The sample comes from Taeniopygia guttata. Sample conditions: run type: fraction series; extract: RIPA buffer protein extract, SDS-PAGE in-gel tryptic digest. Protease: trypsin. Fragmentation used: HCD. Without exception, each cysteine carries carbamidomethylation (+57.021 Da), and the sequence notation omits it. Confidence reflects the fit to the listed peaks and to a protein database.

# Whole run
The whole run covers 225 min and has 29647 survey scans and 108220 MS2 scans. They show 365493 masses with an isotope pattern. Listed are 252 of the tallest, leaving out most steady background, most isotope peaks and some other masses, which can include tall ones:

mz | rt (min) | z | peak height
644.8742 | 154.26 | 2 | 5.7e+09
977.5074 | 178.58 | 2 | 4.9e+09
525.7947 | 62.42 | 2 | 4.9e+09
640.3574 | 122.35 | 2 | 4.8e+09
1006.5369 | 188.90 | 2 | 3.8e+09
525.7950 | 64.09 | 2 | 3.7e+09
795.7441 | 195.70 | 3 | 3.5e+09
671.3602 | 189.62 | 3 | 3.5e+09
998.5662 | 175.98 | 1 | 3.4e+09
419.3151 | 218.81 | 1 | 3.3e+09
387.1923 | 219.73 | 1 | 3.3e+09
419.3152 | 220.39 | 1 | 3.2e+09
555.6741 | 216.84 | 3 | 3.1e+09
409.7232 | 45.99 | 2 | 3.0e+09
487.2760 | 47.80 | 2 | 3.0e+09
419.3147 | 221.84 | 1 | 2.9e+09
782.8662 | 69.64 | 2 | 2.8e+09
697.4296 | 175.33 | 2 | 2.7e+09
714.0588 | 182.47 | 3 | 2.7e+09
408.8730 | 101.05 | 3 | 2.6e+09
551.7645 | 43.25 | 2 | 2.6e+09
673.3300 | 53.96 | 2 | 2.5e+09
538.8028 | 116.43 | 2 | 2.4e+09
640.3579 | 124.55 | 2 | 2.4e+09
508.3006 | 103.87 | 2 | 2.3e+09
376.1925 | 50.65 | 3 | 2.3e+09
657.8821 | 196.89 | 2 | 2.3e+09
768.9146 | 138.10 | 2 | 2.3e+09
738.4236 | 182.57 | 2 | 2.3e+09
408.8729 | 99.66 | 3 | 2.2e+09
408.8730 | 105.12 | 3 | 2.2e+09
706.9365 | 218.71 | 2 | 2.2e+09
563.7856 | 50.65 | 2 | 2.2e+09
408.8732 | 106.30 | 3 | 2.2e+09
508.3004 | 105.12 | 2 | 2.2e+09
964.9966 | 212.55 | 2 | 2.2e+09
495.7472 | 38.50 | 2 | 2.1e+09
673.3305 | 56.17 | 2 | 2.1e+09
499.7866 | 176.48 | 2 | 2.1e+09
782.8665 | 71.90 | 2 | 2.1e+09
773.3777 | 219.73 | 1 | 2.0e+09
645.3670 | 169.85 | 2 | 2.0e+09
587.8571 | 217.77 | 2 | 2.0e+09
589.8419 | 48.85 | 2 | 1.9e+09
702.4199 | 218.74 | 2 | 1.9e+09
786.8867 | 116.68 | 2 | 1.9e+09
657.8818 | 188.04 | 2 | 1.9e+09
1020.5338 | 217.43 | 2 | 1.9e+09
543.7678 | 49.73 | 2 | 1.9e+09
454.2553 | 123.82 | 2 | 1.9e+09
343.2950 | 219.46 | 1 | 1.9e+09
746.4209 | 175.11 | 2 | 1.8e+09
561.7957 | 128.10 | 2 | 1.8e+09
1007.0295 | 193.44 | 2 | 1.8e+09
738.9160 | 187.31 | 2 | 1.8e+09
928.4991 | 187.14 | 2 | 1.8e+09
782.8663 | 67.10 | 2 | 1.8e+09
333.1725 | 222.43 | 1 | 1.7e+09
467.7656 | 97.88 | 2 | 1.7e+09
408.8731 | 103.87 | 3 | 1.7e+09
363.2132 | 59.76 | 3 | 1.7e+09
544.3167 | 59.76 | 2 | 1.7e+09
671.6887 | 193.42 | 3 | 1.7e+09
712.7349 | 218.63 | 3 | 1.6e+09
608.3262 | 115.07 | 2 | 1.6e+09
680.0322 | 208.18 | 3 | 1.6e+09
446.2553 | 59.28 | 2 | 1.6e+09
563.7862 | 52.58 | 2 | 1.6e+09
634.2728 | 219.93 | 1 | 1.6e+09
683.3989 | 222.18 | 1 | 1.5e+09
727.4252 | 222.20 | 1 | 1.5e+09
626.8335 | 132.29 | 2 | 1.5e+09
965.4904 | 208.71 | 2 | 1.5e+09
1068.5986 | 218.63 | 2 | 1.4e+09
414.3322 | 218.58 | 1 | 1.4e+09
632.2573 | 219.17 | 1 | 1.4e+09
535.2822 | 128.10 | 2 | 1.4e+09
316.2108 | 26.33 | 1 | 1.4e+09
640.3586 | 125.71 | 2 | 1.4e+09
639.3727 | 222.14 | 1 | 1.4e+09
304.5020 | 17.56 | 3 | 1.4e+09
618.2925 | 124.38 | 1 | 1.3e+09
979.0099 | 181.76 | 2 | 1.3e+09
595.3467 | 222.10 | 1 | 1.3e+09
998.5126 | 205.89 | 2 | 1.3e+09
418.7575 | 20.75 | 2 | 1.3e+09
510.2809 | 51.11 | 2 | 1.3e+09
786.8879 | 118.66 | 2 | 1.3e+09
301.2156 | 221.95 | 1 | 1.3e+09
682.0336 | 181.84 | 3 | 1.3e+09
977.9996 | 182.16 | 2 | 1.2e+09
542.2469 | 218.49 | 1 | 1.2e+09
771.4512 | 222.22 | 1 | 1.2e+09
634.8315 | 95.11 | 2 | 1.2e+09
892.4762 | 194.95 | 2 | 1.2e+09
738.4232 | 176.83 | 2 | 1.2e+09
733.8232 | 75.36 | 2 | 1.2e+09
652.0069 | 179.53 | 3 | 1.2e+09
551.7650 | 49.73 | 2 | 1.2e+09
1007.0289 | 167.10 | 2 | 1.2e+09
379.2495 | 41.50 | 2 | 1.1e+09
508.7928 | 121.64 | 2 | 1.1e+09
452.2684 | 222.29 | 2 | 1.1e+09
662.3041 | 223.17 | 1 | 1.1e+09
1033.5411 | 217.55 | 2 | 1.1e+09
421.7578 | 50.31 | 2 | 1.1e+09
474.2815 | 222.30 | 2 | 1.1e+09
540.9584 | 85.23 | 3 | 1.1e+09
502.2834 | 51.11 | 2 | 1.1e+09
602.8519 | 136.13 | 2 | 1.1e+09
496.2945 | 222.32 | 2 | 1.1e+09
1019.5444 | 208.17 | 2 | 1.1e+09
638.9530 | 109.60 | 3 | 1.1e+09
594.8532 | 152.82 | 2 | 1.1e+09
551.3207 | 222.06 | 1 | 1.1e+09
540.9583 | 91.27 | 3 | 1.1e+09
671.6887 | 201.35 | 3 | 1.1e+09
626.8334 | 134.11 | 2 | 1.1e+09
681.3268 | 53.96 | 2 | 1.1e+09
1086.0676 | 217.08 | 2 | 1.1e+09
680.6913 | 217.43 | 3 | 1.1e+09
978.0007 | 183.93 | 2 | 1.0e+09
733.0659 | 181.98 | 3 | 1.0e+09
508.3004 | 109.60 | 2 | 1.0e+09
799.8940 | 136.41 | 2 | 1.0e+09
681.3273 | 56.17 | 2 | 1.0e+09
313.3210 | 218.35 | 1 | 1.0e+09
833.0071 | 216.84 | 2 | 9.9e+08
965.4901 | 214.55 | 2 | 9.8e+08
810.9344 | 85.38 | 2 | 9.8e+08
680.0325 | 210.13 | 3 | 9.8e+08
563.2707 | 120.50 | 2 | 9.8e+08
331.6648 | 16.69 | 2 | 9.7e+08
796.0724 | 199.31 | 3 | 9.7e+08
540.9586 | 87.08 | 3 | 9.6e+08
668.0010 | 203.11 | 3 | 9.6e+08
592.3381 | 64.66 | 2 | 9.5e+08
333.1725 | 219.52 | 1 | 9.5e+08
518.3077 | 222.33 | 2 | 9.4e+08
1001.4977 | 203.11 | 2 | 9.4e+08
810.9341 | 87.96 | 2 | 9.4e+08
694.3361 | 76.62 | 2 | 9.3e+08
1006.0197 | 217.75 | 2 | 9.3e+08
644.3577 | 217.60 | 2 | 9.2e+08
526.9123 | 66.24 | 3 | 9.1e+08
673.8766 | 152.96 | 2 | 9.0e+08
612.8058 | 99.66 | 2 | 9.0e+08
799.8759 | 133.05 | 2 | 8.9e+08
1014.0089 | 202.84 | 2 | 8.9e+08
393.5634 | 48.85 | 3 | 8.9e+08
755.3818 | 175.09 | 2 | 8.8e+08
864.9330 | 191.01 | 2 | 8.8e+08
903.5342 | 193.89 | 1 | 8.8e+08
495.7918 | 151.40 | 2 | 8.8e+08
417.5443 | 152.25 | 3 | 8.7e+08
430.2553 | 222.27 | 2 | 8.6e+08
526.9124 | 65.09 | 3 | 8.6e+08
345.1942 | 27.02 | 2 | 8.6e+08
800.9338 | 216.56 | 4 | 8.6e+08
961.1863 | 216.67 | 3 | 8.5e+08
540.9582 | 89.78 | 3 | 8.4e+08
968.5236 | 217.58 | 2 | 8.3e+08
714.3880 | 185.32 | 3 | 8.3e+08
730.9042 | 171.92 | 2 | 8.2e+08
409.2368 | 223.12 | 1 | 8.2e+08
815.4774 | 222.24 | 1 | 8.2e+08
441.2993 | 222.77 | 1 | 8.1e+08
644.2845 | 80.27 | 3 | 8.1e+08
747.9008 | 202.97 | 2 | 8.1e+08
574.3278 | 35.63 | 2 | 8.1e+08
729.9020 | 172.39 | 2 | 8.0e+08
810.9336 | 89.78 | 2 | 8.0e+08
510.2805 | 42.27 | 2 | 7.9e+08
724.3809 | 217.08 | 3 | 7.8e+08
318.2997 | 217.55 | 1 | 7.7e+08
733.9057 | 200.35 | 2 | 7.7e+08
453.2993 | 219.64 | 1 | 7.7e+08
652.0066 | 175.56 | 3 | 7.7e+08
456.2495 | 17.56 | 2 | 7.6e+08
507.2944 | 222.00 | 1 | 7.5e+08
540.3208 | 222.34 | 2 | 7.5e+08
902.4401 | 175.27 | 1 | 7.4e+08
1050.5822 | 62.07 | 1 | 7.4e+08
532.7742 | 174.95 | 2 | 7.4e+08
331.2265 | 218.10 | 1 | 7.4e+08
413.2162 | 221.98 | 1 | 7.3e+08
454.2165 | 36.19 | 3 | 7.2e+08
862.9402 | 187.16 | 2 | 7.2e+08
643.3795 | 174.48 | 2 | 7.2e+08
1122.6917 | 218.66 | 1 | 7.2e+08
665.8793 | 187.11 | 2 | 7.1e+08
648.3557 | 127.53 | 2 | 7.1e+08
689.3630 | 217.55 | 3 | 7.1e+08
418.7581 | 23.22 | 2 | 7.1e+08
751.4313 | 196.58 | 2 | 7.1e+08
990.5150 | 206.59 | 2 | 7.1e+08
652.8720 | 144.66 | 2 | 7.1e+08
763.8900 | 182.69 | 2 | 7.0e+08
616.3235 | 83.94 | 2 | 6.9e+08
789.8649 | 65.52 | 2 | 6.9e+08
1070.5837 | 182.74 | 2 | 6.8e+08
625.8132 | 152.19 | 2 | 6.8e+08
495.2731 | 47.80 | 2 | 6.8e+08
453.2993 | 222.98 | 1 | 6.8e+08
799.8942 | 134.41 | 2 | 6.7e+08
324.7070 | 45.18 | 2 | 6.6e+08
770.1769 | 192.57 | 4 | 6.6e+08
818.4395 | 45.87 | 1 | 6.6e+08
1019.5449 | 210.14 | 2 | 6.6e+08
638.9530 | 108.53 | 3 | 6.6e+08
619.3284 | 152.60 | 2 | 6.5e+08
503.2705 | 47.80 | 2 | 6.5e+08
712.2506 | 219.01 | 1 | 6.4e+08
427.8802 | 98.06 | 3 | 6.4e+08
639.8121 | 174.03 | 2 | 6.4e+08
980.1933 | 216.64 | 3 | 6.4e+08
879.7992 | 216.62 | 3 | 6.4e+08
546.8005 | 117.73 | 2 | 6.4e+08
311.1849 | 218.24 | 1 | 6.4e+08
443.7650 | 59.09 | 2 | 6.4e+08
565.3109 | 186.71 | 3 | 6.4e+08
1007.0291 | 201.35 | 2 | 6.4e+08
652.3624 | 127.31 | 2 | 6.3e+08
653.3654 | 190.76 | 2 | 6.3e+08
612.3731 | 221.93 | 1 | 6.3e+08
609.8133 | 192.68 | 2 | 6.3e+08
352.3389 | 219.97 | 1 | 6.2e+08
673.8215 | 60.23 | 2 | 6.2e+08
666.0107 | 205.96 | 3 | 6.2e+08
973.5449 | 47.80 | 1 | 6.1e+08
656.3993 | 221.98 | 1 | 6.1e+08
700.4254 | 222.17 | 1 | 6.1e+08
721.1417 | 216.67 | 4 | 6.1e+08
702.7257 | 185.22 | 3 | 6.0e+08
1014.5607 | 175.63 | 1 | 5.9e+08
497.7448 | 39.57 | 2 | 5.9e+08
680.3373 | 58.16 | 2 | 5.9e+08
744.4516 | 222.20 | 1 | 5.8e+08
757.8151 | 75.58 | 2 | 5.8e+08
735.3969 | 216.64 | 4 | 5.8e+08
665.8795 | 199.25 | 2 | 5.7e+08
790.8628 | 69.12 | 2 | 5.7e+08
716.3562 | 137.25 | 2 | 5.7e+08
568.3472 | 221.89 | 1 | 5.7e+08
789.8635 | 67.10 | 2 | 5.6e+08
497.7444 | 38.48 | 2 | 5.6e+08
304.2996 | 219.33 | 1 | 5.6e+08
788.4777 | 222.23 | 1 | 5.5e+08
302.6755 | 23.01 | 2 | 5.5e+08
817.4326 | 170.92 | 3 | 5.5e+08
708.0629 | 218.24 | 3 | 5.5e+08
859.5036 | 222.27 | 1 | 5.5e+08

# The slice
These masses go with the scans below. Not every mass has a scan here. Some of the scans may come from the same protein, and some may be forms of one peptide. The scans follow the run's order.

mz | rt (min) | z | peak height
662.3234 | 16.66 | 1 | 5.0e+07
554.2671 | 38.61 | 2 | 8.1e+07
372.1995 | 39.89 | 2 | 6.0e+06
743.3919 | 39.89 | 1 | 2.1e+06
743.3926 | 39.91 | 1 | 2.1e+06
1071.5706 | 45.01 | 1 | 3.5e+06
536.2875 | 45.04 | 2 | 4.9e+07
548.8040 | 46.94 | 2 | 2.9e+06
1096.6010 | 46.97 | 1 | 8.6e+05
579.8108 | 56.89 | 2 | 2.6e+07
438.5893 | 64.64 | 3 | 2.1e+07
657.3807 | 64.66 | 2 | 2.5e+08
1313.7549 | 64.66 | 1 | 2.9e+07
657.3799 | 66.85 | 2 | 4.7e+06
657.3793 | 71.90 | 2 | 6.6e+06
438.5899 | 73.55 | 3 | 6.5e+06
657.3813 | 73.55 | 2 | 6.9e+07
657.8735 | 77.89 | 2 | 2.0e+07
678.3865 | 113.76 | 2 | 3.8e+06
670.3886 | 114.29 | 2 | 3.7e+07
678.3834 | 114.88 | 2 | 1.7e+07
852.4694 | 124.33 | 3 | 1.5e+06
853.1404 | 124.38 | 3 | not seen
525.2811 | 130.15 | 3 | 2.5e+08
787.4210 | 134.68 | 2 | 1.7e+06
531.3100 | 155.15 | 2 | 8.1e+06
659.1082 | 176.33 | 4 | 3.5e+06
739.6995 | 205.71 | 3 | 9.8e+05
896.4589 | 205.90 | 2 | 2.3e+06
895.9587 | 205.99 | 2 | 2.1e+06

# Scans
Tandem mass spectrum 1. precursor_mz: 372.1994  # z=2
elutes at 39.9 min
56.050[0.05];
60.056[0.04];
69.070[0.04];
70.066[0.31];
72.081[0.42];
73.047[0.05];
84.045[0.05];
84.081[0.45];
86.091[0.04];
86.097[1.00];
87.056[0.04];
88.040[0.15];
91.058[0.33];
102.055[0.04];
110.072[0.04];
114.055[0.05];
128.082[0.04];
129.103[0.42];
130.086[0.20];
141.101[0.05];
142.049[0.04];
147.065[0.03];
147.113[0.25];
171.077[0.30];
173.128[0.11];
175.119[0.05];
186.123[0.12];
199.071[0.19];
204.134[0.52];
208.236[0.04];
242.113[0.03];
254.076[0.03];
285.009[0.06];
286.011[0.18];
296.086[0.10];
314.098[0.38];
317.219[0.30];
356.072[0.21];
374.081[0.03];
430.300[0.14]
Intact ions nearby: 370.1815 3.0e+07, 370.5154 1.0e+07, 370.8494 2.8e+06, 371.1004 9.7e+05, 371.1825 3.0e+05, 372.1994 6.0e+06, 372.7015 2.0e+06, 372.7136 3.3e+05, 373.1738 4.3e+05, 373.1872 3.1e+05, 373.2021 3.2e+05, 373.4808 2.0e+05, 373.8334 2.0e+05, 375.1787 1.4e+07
Proposed sequence: [Delta:H(2)C(2)]-DGDILGK
Confidence: 0.85
Marked peaks: 86.10 -> imm L/I | 204.13 -> y2 | 84.08 -> imm K-NH3 | 129.10 -> y1-H2O | 314.10 -> b3 | 171.08 -> a2 | 317.22 -> y3 | 147.11 -> y1 | 130.09 -> y1-NH3 | 199.07 -> b2 | 88.04 -> imm D | 430.30 -> y4 | 186.12 -> y2-H2O | 296.09 -> b3-H2O | 114.06 -> a1 | 142.05 -> b1

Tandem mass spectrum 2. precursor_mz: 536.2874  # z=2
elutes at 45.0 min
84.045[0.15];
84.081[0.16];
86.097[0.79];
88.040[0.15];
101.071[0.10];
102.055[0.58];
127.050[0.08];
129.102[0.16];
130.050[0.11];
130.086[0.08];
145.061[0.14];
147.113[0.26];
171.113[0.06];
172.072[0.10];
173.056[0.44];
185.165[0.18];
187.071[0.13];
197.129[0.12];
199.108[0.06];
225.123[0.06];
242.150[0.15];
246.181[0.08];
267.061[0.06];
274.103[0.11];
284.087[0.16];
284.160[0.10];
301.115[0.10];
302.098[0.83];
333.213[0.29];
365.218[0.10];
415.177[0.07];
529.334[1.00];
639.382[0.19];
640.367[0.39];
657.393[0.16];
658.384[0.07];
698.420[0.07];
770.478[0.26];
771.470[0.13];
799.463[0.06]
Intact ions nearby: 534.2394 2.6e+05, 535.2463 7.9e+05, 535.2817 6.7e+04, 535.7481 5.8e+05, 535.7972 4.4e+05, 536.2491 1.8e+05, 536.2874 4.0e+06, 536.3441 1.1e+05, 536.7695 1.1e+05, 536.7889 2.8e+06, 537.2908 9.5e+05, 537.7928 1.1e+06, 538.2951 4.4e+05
Proposed sequence: N[Deamidated]GEIQPVSVK
Confidence: 0.98
Marked peaks: 529.33 -> y5 | 302.10 -> b3 | 86.10 -> imm L/I | 102.06 -> imm E | 173.06 -> b2 | 640.37 -> y6-NH3 | 333.21 -> y3 | 770.48 -> y7 | 147.11 -> y1 | 639.38 -> y6-H2O | 284.09 -> b3-H2O | 129.10 -> y1-H2O | 657.39 -> y6 | 84.08 -> imm K-NH3 | 84.05 -> imm E-H2O | 242.15 -> internal IQ | 88.04 -> a1 | 145.06 -> a2 | 187.07 -> internal GE | 197.13 -> internal PV | 274.10 -> a3 | 101.07 -> imm Q | 284.16 -> internal PVS | 130.09 -> y1-NH3 | 246.18 -> y2

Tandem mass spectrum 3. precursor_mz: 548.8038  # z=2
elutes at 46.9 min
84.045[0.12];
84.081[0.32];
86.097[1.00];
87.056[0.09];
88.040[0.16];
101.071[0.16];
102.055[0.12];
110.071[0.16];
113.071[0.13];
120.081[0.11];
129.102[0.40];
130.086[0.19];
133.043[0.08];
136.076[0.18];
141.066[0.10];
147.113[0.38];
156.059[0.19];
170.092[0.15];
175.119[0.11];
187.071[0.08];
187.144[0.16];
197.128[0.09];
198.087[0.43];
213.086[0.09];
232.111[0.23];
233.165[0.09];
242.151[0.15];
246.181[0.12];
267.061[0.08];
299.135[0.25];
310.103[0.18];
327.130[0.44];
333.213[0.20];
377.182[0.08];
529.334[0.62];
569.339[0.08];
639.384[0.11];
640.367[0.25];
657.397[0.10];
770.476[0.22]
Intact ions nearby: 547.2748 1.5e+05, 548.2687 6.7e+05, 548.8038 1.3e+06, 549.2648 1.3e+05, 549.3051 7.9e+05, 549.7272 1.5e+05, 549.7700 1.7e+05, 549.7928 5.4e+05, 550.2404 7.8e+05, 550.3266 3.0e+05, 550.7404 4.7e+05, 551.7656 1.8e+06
Relative to scan 2, this peptide measures about 25.03 Da heavier. Recurring here: that scan's y1, y2, y3, y5, y6 and y7. Moved by the same mass: scan 2's b2 to 198.09, b3 to 327.13.
Proposed sequence: [Delta:H(2)C(2)]-NGEIQPVSVK
Confidence: 0.85
Marked peaks: 86.10 -> imm L/I | 529.33 -> y5 | 327.13 -> b3 | 198.09 -> b2 | 129.10 -> y1-H2O | 147.11 -> y1 | 84.08 -> imm K-NH3 | 299.14 -> a3 | 640.37 -> y6-NH3 | 770.48 -> y7 | 333.21 -> y3 | 130.09 -> y1-NH3 | 310.10 -> b3-NH3 | 101.07 -> imm Q | 170.09 -> a2 | 242.15 -> internal IQ | 113.07 -> a1 | 246.18 -> y2 | 102.06 -> imm E | 84.05 -> imm E-H2O | 639.38 -> y6-H2O | 141.07 -> b1 | 657.40 -> y6 | 87.06 -> imm N | 197.13 -> internal PV | 187.07 -> internal GE

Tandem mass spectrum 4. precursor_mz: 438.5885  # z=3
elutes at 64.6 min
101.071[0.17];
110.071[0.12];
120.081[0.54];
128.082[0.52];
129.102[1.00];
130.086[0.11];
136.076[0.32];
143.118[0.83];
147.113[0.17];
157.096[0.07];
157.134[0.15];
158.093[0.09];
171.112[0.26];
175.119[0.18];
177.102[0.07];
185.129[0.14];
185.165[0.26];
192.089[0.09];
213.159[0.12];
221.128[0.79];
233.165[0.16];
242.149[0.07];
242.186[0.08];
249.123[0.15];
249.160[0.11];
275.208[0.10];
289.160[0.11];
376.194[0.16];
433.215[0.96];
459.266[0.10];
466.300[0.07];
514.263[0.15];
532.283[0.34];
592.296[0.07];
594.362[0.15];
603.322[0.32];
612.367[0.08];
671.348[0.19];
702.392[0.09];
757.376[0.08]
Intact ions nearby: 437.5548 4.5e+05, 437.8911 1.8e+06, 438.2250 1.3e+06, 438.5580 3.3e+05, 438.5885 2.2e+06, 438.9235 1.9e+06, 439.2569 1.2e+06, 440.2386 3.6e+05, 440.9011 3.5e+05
Proposed sequence: VLQATVVAVGSGGR
Confidence: 0.99
Marked peaks: 433.22 -> y5 | 532.28 -> y6 | 603.32 -> y7 | 185.17 -> a2 | 175.12 -> y1 | 101.07 -> imm Q | 376.19 -> y4 | 594.36 -> b6-H2O | 213.16 -> b2 | 289.16 -> y3 | 158.09 -> y1-NH3 | 702.39 -> y8 | 612.37 -> b6

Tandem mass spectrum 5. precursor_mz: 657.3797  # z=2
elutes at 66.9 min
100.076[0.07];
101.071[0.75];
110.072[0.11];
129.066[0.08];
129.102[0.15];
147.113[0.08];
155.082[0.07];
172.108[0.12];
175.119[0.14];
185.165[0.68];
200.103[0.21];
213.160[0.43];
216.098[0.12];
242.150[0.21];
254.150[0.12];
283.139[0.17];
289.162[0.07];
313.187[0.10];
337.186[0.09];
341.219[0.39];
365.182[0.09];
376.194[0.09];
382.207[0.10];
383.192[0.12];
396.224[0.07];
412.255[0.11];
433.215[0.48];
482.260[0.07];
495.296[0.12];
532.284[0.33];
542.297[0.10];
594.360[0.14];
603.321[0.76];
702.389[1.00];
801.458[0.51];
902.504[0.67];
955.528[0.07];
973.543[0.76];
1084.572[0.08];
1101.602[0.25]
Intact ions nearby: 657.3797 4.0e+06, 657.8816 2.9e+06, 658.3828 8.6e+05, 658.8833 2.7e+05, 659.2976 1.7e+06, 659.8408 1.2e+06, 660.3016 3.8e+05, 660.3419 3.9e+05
The same neutral mass as scan 4, in a different charge state, but 2 min later. The peaks in common include that scan's b2, y1, y3, y4, y5, y6, y7 and y8.
Proposed sequence: VLQATVVAVGSGGR
Confidence: 0.99
Marked peaks: 702.39 -> y8 | 603.32 -> y7 | 973.54 -> y11 | 101.07 -> imm Q | 185.17 -> a2 | 902.50 -> y10 | 801.46 -> y9 | 433.22 -> y5 | 213.16 -> b2 | 341.22 -> b3 | 532.28 -> y6 | 1101.60 -> y12 | 242.15 -> internal LQ | 200.10 -> internal QA | 175.12 -> y1 | 594.36 -> b6-H2O | 495.30 -> b5-H2O | 172.11 -> internal QA-CO | 412.26 -> b4 | 542.30 -> y12-H2O++ | 313.19 -> internal LQA | 376.19 -> y4 | 1084.57 -> y12-NH3 | 955.53 -> y11-H2O | 289.16 -> y3

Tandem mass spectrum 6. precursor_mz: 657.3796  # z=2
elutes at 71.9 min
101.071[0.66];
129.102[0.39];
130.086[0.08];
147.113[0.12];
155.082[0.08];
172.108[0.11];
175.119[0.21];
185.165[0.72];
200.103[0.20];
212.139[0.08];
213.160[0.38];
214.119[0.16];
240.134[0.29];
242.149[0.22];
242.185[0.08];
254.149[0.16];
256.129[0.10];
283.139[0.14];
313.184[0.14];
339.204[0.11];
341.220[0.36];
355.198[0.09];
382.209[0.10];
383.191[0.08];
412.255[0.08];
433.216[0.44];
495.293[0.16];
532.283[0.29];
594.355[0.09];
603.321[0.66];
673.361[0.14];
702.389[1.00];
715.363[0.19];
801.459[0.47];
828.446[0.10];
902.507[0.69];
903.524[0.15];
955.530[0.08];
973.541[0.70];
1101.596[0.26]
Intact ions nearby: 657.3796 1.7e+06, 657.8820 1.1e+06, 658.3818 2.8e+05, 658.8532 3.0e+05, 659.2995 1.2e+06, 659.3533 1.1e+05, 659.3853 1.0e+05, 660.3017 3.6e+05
Same precursor as scan 5, but 5 min later. The peaks in common include that scan's y5, y6, y7, y8, y9, y10, y11 and y12.
Proposed sequence: VLQATVVAVGSGGR
Confidence: 0.99
Marked peaks: 702.39 -> y8 | 185.17 -> a2 | 973.54 -> y11 | 902.51 -> y10 | 603.32 -> y7 | 101.07 -> imm Q | 801.46 -> y9 | 433.22 -> y5 | 213.16 -> b2 | 341.22 -> b3 | 532.28 -> y6 | 1101.60 -> y12 | 242.15 -> internal LQ | 175.12 -> y1 | 200.10 -> internal QA | 495.29 -> b5-H2O | 172.11 -> internal QA-CO | 955.53 -> y11-H2O | 412.26 -> b4

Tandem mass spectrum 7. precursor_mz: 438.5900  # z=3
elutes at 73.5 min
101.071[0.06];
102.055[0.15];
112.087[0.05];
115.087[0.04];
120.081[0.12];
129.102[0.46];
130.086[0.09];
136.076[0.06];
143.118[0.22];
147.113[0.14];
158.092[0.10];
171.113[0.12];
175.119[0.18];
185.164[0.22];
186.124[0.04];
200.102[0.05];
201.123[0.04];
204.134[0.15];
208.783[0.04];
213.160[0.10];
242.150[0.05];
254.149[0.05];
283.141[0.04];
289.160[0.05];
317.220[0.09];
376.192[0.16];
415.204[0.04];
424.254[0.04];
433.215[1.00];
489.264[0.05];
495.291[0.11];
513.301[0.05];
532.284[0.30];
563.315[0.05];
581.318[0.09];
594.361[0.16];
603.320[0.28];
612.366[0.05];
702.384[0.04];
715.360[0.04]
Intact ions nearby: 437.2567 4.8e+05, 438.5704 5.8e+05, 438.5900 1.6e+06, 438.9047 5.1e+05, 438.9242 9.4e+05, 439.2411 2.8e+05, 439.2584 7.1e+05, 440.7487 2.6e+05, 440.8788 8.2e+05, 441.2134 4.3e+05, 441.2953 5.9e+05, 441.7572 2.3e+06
Same neutral mass as scan 5, at another charge, but 7 min later. Shared peaks include that scan's b2, y1, y3, y4, y5, y6, y7 and y8.
Proposed sequence: VLQATVVAVGSGGR
Confidence: 0.99
Marked peaks: 433.22 -> y5 | 532.28 -> y6 | 603.32 -> y7 | 185.16 -> a2 | 143.12 -> internal VA-CO | 175.12 -> y1 | 376.19 -> y4 | 594.36 -> b6-H2O | 171.11 -> internal VA | 495.29 -> b5-H2O | 213.16 -> b2 | 158.09 -> y1-NH3 | 101.07 -> imm Q | 112.09 -> imm R-NH3 | 242.15 -> internal LQ | 200.10 -> internal QA | 289.16 -> y3 | 612.37 -> b6 | 513.30 -> b5 | 702.38 -> y8 | 415.20 -> y5-H2O | 201.12 -> internal TV

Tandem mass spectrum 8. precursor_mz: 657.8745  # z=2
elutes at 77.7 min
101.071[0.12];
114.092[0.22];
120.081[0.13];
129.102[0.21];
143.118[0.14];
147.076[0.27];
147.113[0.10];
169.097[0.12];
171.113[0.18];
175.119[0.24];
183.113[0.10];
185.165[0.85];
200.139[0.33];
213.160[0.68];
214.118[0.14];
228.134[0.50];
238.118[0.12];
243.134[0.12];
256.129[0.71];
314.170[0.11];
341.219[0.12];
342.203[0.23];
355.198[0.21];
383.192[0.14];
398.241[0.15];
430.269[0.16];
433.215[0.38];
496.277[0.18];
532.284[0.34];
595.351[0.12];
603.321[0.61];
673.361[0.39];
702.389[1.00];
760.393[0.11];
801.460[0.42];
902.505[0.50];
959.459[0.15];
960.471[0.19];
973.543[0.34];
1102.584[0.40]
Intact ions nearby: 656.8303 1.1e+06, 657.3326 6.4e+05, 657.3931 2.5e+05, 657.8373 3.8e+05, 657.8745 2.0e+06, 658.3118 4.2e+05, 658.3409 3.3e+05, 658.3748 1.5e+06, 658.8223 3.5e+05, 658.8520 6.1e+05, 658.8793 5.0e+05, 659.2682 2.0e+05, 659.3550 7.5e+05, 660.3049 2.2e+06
Compared with scan 7, this peptide measures about 0.99 Da heavier. Recurring here: that scan's b2, y1, y5, y6, y7 and y8.
Proposed sequence: VLQ[Deamidated]ATVVAVGSGGR
Confidence: 0.99
Marked peaks: 702.39 -> y8 | 185.17 -> a2 | 213.16 -> b2 | 603.32 -> y7 | 902.51 -> y10 | 228.13 -> internal AVG | 801.46 -> y9 | 1102.58 -> y12 | 433.22 -> y5 | 973.54 -> y11 | 532.28 -> y6 | 175.12 -> y1 | 342.20 -> b3 | 171.11 -> internal VA | 496.28 -> b5-H2O | 143.12 -> internal VA-CO | 595.35 -> b6-H2O | 243.13 -> internal LQ[Deamidated] | 314.17 -> internal LQ[Deamidated]A

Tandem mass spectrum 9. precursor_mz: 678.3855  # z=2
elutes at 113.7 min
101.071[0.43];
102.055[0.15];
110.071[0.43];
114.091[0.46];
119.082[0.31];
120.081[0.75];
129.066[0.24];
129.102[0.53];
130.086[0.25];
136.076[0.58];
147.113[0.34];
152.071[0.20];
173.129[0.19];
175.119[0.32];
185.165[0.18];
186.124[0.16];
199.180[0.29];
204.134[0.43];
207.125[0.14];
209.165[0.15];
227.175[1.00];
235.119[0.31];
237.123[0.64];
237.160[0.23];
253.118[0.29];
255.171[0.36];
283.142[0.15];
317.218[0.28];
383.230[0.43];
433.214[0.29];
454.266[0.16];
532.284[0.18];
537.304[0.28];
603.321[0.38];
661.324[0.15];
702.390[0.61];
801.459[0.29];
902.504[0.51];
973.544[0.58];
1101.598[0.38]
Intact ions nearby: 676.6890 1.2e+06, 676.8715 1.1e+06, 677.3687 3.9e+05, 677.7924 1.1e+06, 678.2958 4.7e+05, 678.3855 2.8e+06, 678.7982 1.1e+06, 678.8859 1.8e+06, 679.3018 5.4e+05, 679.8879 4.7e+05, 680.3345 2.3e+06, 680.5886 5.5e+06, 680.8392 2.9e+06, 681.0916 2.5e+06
Compared with scan 7, this peptide measures about 42.01 Da heavier. The peaks in common include that scan's y1, y5, y6, y7 and y8. Moved by the same mass: that scan's b2 to 255.17.
Proposed sequence: [Acetyl]-VLQATVVAVGSGGR
Confidence: 0.85
Marked peaks: 227.18 -> a2 | 702.39 -> y8 | 973.54 -> y11 | 902.50 -> y10 | 114.09 -> a1 | 101.07 -> imm Q | 383.23 -> b3 | 1101.60 -> y12 | 603.32 -> y7 | 255.17 -> b2 | 175.12 -> y1 | 801.46 -> y9 | 433.21 -> y5 | 537.30 -> b5-H2O | 237.16 -> b2-H2O | 532.28 -> y6 | 454.27 -> b4

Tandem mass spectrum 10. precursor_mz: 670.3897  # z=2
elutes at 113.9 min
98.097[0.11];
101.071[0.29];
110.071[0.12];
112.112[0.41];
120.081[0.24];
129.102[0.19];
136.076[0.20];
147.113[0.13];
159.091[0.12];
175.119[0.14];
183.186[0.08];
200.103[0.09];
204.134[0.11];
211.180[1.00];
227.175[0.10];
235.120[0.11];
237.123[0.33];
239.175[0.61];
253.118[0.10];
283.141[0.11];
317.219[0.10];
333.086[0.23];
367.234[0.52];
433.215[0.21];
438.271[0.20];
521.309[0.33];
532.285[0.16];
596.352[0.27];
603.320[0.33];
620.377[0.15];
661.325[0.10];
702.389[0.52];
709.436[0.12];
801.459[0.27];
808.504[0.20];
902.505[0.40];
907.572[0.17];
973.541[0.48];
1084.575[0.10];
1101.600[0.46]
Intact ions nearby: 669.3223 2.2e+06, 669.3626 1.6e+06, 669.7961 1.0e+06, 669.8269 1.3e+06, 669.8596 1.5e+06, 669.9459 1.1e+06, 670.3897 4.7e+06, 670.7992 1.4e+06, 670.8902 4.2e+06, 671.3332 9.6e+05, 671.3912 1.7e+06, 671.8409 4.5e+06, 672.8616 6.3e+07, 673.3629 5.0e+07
Relative to scan 7, this peptide measures about 26.02 Da heavier. The peaks in common include scan 7's y1, y5, y6, y7 and y8. Moved by the same mass: scan 7's b2 to 239.18.
Proposed sequence: [Delta:H(2)C(2)]-VLQATVVAVGSGGR
Confidence: 0.85
Marked peaks: 211.18 -> a2 | 239.18 -> b2 | 702.39 -> y8 | 367.23 -> b3 | 973.54 -> y11 | 1101.60 -> y12 | 902.51 -> y10 | 521.31 -> b5-H2O | 603.32 -> y7 | 101.07 -> imm Q | 801.46 -> y9 | 433.22 -> y5 | 438.27 -> b4 | 532.29 -> y6 | 620.38 -> b6-H2O | 175.12 -> y1 | 98.10 -> a1 | 1084.58 -> y12-NH3 | 200.10 -> internal QA

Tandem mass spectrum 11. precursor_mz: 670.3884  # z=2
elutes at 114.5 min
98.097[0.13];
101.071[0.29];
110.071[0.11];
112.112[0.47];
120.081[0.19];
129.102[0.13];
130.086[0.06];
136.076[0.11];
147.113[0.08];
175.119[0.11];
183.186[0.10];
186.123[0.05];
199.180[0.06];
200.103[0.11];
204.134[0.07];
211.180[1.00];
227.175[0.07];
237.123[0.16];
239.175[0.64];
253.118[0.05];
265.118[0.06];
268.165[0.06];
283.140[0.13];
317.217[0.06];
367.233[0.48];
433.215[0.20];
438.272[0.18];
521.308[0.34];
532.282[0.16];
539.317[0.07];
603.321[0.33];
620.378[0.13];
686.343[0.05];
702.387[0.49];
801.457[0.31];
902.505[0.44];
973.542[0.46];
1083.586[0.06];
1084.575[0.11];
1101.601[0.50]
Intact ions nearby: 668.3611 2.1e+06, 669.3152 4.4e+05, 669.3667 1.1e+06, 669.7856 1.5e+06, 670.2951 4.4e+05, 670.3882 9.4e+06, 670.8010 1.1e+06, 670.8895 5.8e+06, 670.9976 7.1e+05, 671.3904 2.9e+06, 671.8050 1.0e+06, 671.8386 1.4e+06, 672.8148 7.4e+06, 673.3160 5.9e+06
The same precursor as scan 10. The peaks in common include scan 10's y5, y6, y7, y8, y9, y10, y11 and y12.
Proposed sequence: [Delta:H(2)C(2)]-VLQATVVAVGSGGR
Confidence: 0.80
Marked peaks: 211.18 -> a2 | 239.18 -> b2 | 1101.60 -> y12 | 702.39 -> y8 | 367.23 -> b3 | 973.54 -> y11 | 902.51 -> y10 | 521.31 -> b5-H2O | 603.32 -> y7 | 801.46 -> y9 | 101.07 -> imm Q | 433.22 -> y5 | 438.27 -> b4 | 532.28 -> y6 | 620.38 -> b6-H2O | 98.10 -> a1 | 1084.58 -> y12-NH3 | 200.10 -> internal QA | 175.12 -> y1 | 539.32 -> b5 | 1083.59 -> y12-H2O

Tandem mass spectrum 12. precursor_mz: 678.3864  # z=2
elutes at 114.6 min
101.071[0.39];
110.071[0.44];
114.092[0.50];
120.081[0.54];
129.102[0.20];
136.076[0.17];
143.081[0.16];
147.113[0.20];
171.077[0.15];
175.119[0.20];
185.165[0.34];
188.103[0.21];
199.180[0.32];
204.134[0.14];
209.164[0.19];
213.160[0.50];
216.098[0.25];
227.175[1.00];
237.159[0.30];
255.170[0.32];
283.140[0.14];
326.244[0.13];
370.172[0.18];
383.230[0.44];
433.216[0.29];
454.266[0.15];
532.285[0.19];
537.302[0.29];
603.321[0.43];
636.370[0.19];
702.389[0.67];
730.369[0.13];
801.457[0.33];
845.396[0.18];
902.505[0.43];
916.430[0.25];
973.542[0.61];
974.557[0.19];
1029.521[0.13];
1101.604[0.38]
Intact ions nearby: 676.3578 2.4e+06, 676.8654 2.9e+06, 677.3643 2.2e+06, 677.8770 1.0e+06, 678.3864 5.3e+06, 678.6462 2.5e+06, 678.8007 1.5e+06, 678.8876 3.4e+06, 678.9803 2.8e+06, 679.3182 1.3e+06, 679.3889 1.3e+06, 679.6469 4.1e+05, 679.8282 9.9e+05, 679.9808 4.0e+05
Same precursor as scan 9. Recurring here: scan 9's y5, y6, y7, y8, y9, y10, y11 and y12.
Proposed sequence: [Acetyl]-VLQATVVAVGSGGR
Confidence: 0.85
Marked peaks: 227.18 -> a2 | 702.39 -> y8 | 973.54 -> y11 | 114.09 -> a1 | 383.23 -> b3 | 902.51 -> y10 | 603.32 -> y7 | 101.07 -> imm Q | 1101.60 -> y12 | 801.46 -> y9 | 255.17 -> b2 | 237.16 -> b2-H2O | 537.30 -> b5-H2O | 433.22 -> y5 | 175.12 -> y1 | 532.29 -> y6 | 636.37 -> b6-H2O | 454.27 -> b4

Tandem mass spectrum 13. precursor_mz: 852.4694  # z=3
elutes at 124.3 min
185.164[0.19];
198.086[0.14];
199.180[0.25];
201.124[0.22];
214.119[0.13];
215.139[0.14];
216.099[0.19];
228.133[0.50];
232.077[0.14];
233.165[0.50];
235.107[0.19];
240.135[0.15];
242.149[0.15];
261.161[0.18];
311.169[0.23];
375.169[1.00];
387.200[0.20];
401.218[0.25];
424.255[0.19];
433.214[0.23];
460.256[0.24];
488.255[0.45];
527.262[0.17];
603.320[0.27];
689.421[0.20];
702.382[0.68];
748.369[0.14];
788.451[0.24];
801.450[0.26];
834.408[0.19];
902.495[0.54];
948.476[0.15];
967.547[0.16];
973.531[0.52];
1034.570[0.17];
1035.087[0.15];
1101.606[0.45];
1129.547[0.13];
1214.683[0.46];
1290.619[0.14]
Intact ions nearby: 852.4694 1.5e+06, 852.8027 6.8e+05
Against scan 7, this peptide measures about 1241.64 Da heavier. The peaks in common include scan 7's y5, y7 and y8.
Proposed sequence: GGIM[Oxidation]IPEKSQGKVLQATVVAVGSGGR
Confidence: 0.90
Marked peaks: 375.17 -> b4 | 702.38 -> y8 | 902.50 -> y10 | 973.53 -> y11 | 228.13 -> b3 | 1214.68 -> y13 | 1101.61 -> y12 | 488.26 -> b5 | 603.32 -> y7 | 801.45 -> y9 | 460.26 -> a5 | 311.17 -> b4-CH4SO | 433.21 -> y5 | 201.12 -> internal TV | 424.26 -> b5-CH4SO | 216.10 -> internal SQ | 1034.57 -> y21++ | 242.15 -> internal LQ | 198.09 -> internal SQ-H2O

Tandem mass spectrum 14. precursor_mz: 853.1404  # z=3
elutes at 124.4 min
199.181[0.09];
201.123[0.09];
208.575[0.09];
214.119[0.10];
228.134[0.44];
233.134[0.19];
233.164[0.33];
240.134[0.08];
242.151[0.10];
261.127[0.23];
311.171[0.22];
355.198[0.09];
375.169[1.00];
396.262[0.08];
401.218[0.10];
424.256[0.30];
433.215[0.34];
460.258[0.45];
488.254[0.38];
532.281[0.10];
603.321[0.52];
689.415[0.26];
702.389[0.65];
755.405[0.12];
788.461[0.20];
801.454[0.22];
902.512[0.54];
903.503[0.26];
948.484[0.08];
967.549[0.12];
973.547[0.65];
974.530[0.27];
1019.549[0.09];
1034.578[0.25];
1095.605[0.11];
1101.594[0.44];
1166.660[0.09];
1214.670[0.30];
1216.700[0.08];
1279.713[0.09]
Proposed sequence: GGIM[Oxidation]IPEKSQGKVLQATVVAVGSGGR selected as M+2
Confidence: 0.90
Marked peaks: 375.17 -> b4 | 702.39 -> y8 | 973.55 -> y11 | 902.51 -> y10 | 603.32 -> y7 | 460.26 -> a5 | 1101.59 -> y12 | 228.13 -> b3 | 488.25 -> b5 | 433.22 -> y5 | 1214.67 -> y13 | 424.26 -> b5-CH4SO | 1034.58 -> y21++ | 261.13 -> internal IM[Oxidation] | 801.45 -> y9 | 311.17 -> b4-CH4SO | 233.13 -> internal IM[Oxidation]-CO | 242.15 -> internal LQ | 532.28 -> y6 | 201.12 -> internal TV | 355.20 -> internal PEK

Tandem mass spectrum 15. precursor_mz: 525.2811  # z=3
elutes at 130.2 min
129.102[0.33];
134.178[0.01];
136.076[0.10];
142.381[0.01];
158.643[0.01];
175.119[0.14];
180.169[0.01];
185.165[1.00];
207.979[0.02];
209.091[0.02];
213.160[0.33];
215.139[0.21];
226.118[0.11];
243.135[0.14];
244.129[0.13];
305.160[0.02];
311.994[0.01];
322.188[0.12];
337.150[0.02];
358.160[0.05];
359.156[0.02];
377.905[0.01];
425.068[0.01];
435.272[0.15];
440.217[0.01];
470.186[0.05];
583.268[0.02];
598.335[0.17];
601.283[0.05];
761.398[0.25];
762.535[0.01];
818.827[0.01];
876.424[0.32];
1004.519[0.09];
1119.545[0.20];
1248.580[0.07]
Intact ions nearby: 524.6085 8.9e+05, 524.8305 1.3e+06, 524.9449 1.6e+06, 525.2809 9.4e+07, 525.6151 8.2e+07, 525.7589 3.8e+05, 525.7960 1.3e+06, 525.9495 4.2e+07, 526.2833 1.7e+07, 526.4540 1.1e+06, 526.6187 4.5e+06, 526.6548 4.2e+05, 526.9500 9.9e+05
Proposed sequence: IVLEDKDYYLFR
Confidence: 0.99
Marked peaks: 185.17 -> a2 | 213.16 -> b2 | 876.42 -> y6 | 761.40 -> y5 | 215.14 -> internal LE-CO | 1119.55 -> y8 | 598.34 -> y4 | 435.27 -> y3 | 175.12 -> y1 | 243.14 -> internal LE | 244.13 -> internal DK | 322.19 -> y2 | 136.08 -> imm Y | 1004.52 -> y7 | 1248.58 -> y9 | 358.16 -> internal LED | 359.16 -> internal DKD | 305.16 -> y2-NH3 | 440.22 -> internal YYL

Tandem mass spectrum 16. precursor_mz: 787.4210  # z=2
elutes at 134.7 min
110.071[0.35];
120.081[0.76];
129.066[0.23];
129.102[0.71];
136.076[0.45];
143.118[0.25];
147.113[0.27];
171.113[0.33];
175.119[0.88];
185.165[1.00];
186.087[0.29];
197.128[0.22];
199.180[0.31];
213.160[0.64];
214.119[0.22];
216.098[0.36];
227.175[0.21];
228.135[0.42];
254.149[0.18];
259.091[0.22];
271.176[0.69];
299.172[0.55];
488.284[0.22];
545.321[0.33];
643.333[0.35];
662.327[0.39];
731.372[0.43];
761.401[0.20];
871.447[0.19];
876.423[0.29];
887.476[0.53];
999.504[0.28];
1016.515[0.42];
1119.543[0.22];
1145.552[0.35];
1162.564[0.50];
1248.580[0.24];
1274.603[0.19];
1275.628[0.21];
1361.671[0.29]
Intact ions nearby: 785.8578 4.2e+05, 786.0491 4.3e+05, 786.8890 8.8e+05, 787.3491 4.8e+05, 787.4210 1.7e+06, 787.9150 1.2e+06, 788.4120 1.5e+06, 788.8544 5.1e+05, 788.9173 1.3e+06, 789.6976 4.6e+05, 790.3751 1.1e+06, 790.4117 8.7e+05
Same neutral mass as scan 15, at another charge, but 4 min later. Shared peaks include that scan's b2, y1, y5, y6, y8 and y9.
Proposed sequence: IVLEDKDYYLFR
Confidence: 0.99
Marked peaks: 185.17 -> a2 | 175.12 -> y1 | 120.08 -> imm F | 213.16 -> b2 | 136.08 -> imm Y | 1361.67 -> y10 | 876.42 -> y6 | 1248.58 -> y9 | 1119.54 -> y8 | 761.40 -> y5
Likely also present: LGGAEEEVGADALWR, charge 2, m/z 786.88; its peaks: 171.11 -> b2 | 228.14 -> b3 | 299.17 -> b4 | 545.32 -> y4 | 887.48 -> y8 | 1016.52 -> y9 | 1145.55 -> y10 | 1274.60 -> y11

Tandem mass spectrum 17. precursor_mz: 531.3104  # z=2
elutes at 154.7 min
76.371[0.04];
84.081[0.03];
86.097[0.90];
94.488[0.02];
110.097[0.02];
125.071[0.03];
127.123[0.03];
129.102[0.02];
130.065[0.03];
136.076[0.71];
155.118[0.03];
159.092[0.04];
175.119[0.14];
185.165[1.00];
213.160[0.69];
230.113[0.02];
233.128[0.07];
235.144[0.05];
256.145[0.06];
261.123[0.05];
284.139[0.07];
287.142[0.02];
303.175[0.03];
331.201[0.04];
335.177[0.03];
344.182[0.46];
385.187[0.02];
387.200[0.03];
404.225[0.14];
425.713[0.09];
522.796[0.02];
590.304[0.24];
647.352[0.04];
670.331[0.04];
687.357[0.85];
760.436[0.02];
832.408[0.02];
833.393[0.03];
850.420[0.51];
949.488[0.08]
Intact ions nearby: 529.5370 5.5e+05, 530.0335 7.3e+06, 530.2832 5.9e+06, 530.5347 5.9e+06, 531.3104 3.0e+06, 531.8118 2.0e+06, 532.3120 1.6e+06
Proposed sequence: not identified

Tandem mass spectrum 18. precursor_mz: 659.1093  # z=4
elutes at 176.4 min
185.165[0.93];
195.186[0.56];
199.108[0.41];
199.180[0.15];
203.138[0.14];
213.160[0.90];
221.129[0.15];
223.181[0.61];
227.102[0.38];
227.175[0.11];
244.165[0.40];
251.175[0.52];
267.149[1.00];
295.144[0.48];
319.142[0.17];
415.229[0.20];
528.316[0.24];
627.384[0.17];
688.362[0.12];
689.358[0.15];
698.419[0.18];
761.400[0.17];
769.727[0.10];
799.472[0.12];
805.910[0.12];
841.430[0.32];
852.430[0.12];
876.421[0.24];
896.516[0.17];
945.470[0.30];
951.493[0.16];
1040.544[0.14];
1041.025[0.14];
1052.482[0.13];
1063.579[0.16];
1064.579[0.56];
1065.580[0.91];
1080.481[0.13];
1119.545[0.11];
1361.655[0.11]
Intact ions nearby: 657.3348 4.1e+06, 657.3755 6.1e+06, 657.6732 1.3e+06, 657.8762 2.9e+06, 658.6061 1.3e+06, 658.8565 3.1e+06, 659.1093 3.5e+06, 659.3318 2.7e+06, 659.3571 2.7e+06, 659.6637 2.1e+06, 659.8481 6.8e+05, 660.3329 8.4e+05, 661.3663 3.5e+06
Proposed sequence: VLLPEYGGTKIVLEDKDYYLFR selected as M+2
Confidence: 0.90
Marked peaks: 185.17 -> a2 | 213.16 -> b2 | 876.42 -> y6 | 761.40 -> y5 | 1040.54 -> y17++ | 1361.66 -> y10 | 1119.55 -> y8

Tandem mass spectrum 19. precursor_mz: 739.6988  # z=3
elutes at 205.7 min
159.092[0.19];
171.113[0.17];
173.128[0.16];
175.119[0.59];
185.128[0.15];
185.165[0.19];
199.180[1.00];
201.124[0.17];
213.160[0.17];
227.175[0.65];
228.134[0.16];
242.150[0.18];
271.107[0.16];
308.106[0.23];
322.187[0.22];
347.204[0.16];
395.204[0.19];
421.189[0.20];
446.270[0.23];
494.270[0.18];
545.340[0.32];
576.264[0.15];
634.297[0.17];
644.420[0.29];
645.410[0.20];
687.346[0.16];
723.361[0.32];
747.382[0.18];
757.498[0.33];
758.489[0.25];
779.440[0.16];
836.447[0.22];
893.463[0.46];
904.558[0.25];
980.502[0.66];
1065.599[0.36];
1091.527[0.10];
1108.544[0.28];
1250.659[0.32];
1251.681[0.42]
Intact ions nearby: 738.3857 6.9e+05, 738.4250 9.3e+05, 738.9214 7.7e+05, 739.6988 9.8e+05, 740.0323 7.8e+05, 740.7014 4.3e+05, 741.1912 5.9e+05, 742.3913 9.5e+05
Proposed sequence: TSTSQAIFCLQSGICQLFR
Confidence: 0.90
Marked peaks: 980.50 -> y8 | 175.12 -> y1 | 893.46 -> y7 | 723.36 -> y5 | 1108.54 -> y9 | 836.45 -> y6 | 322.19 -> y2 | 421.19 -> internal IFC | 576.26 -> b6 | 1091.53 -> b10-H2O
Likely also present: LLGQCFLVVVATR, charge 2, m/z 738.42; its peaks: 227.18 -> b2 | 347.20 -> y3 | 446.27 -> y4 | 545.34 -> y5 | 757.50 -> y7 | 904.56 -> y8

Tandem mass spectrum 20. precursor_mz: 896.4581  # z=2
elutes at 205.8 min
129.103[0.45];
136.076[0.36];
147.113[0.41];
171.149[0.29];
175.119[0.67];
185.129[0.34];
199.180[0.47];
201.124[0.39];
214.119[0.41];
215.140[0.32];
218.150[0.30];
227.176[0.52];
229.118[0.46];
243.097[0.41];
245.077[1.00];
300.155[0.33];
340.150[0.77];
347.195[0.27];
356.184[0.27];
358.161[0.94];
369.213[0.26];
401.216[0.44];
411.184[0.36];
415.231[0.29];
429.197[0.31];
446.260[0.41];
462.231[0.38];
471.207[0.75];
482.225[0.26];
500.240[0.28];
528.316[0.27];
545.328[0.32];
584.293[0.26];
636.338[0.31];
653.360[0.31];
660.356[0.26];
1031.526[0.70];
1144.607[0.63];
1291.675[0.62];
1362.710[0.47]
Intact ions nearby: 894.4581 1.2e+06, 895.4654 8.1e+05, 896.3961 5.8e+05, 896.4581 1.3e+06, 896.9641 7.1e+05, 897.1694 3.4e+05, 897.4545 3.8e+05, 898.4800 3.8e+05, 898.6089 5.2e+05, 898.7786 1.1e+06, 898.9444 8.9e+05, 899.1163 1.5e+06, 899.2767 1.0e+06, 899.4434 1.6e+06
Proposed sequence: EDLAAFIEELDVVEAK selected as M+1
Confidence: 0.99
Marked peaks: 245.08 -> b2 | 358.16 -> b3 | 340.15 -> b3-H2O | 1031.53 -> y9 | 1144.61 -> y10 | 1291.68 -> y11 | 1362.71 -> y12 | 229.12 -> internal DL | 129.10 -> y1-H2O | 147.11 -> y1 | 446.26 -> y4 | 201.12 -> y2-NH3 | 411.18 -> b4-H2O | 185.13 -> internal LA | 300.16 -> internal DLA | 545.33 -> y5 | 429.20 -> b4 | 218.15 -> y2 | 500.24 -> b5 | 347.20 -> y3 | 482.23 -> b5-H2O | 660.36 -> y6

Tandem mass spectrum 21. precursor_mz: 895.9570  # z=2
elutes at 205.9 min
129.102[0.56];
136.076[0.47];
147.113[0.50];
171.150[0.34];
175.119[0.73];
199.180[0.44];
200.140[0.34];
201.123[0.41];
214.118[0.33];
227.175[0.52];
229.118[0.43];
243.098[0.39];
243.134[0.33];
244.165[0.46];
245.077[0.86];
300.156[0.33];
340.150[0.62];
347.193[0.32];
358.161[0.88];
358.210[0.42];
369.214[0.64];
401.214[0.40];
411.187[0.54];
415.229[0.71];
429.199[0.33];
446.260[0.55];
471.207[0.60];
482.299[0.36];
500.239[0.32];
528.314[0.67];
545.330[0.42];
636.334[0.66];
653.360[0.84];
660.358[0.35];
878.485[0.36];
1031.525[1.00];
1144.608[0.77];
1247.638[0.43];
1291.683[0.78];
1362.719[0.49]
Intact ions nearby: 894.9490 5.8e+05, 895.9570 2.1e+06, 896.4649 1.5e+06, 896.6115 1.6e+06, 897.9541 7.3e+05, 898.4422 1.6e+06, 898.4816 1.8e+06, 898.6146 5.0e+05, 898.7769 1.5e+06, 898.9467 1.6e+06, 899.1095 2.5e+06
Proposed sequence: EDLAAFIEELDVVEAK
Confidence: 0.99
Marked peaks: 1031.53 -> y9 | 358.16 -> b3 | 245.08 -> b2 | 1291.68 -> y11 | 1144.61 -> y10 | 340.15 -> b3-H2O | 129.10 -> y1-H2O | 446.26 -> y4 | 411.19 -> b4-H2O | 147.11 -> y1 | 1362.72 -> y12 | 229.12 -> internal DL | 545.33 -> y5 | 201.12 -> y2-NH3 | 660.36 -> y6 | 200.14 -> y2-H2O | 300.16 -> internal DLA | 429.20 -> b4 | 243.13 -> internal IE | 347.19 -> y3 | 500.24 -> b5

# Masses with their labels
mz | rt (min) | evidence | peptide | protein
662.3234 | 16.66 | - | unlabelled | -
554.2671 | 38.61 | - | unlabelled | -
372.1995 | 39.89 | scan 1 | [Delta:H(2)C(2)]-DGDILGK | 10 kDa heat shock protein, mitochondrial (B5G465)
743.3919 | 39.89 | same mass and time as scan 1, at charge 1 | [Delta:H(2)C(2)]-DGDILGK | 10 kDa heat shock protein, mitochondrial (B5G465)
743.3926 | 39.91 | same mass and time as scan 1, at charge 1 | [Delta:H(2)C(2)]-DGDILGK | 10 kDa heat shock protein, mitochondrial (B5G465)
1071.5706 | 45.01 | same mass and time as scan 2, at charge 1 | N[Deamidated]GEIQPVSVK | 10 kDa heat shock protein, mitochondrial (B5G465)
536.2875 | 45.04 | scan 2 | N[Deamidated]GEIQPVSVK | 10 kDa heat shock protein, mitochondrial (B5G465)
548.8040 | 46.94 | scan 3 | [Delta:H(2)C(2)]-NGEIQPVSVK | 10 kDa heat shock protein, mitochondrial (B5G465)
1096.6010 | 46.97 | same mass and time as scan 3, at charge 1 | [Delta:H(2)C(2)]-NGEIQPVSVK | 10 kDa heat shock protein, mitochondrial (B5G465)
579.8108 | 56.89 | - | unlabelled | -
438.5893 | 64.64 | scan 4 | VLQATVVAVGSGGR | 10 kDa heat shock protein, mitochondrial (B5G465)
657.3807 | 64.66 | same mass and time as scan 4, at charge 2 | VLQATVVAVGSGGR | 10 kDa heat shock protein, mitochondrial (B5G465)
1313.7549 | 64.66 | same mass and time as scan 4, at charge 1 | VLQATVVAVGSGGR | 10 kDa heat shock protein, mitochondrial (B5G465)
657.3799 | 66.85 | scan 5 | VLQATVVAVGSGGR | 10 kDa heat shock protein, mitochondrial (B5G465)
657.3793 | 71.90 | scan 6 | VLQATVVAVGSGGR | 10 kDa heat shock protein, mitochondrial (B5G465)
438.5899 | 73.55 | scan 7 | VLQATVVAVGSGGR | 10 kDa heat shock protein, mitochondrial (B5G465)
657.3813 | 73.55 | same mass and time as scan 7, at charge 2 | VLQATVVAVGSGGR | 10 kDa heat shock protein, mitochondrial (B5G465)
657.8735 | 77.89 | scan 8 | VLQ[Deamidated]ATVVAVGSGGR | 10 kDa heat shock protein, mitochondrial (B5G465)
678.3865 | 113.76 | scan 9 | [Acetyl]-VLQATVVAVGSGGR | 10 kDa heat shock protein, mitochondrial (B5G465)
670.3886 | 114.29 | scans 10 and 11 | [Delta:H(2)C(2)]-VLQATVVAVGSGGR | 10 kDa heat shock protein, mitochondrial (B5G465)
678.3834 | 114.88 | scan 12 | [Acetyl]-VLQATVVAVGSGGR | 10 kDa heat shock protein, mitochondrial (B5G465)
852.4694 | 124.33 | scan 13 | GGIM[Oxidation]IPEKSQGKVLQATVVAVGSGGR | 10 kDa heat shock protein, mitochondrial (B5G465)
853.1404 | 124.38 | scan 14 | GGIM[Oxidation]IPEKSQGKVLQATVVAVGSGGR selected as M+2 | 10 kDa heat shock protein, mitochondrial (B5G465)
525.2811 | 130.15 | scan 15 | IVLEDKDYYLFR | 10 kDa heat shock protein, mitochondrial (B5G465)
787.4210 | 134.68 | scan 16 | IVLEDKDYYLFR | 10 kDa heat shock protein, mitochondrial (B5G465)
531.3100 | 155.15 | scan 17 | unlabelled | -
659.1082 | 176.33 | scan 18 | VLLPEYGGTKIVLEDKDYYLFR selected as M+2 | 10 kDa heat shock protein, mitochondrial (B5G465)
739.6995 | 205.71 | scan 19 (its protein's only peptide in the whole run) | TSTSQAIFCLQSGICQLFR | DARS1 (rests on one peptide)
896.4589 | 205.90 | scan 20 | EDLAAFIEELDVVEAK selected as M+1 | TOP2A
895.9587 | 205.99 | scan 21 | EDLAAFIEELDVVEAK | TOP2A

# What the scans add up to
- Scans 1, 2, 3, 4, 5, 6, 7, 8, 9, 10, 12, 13, 14, 15, 16 and 18: 6 peptides of 10 kDa heat shock protein, mitochondrial (B5G465). These scans cover residues 29-54, 57-66 and 71-99 of its 102 residues. Scan 11 may belong here too.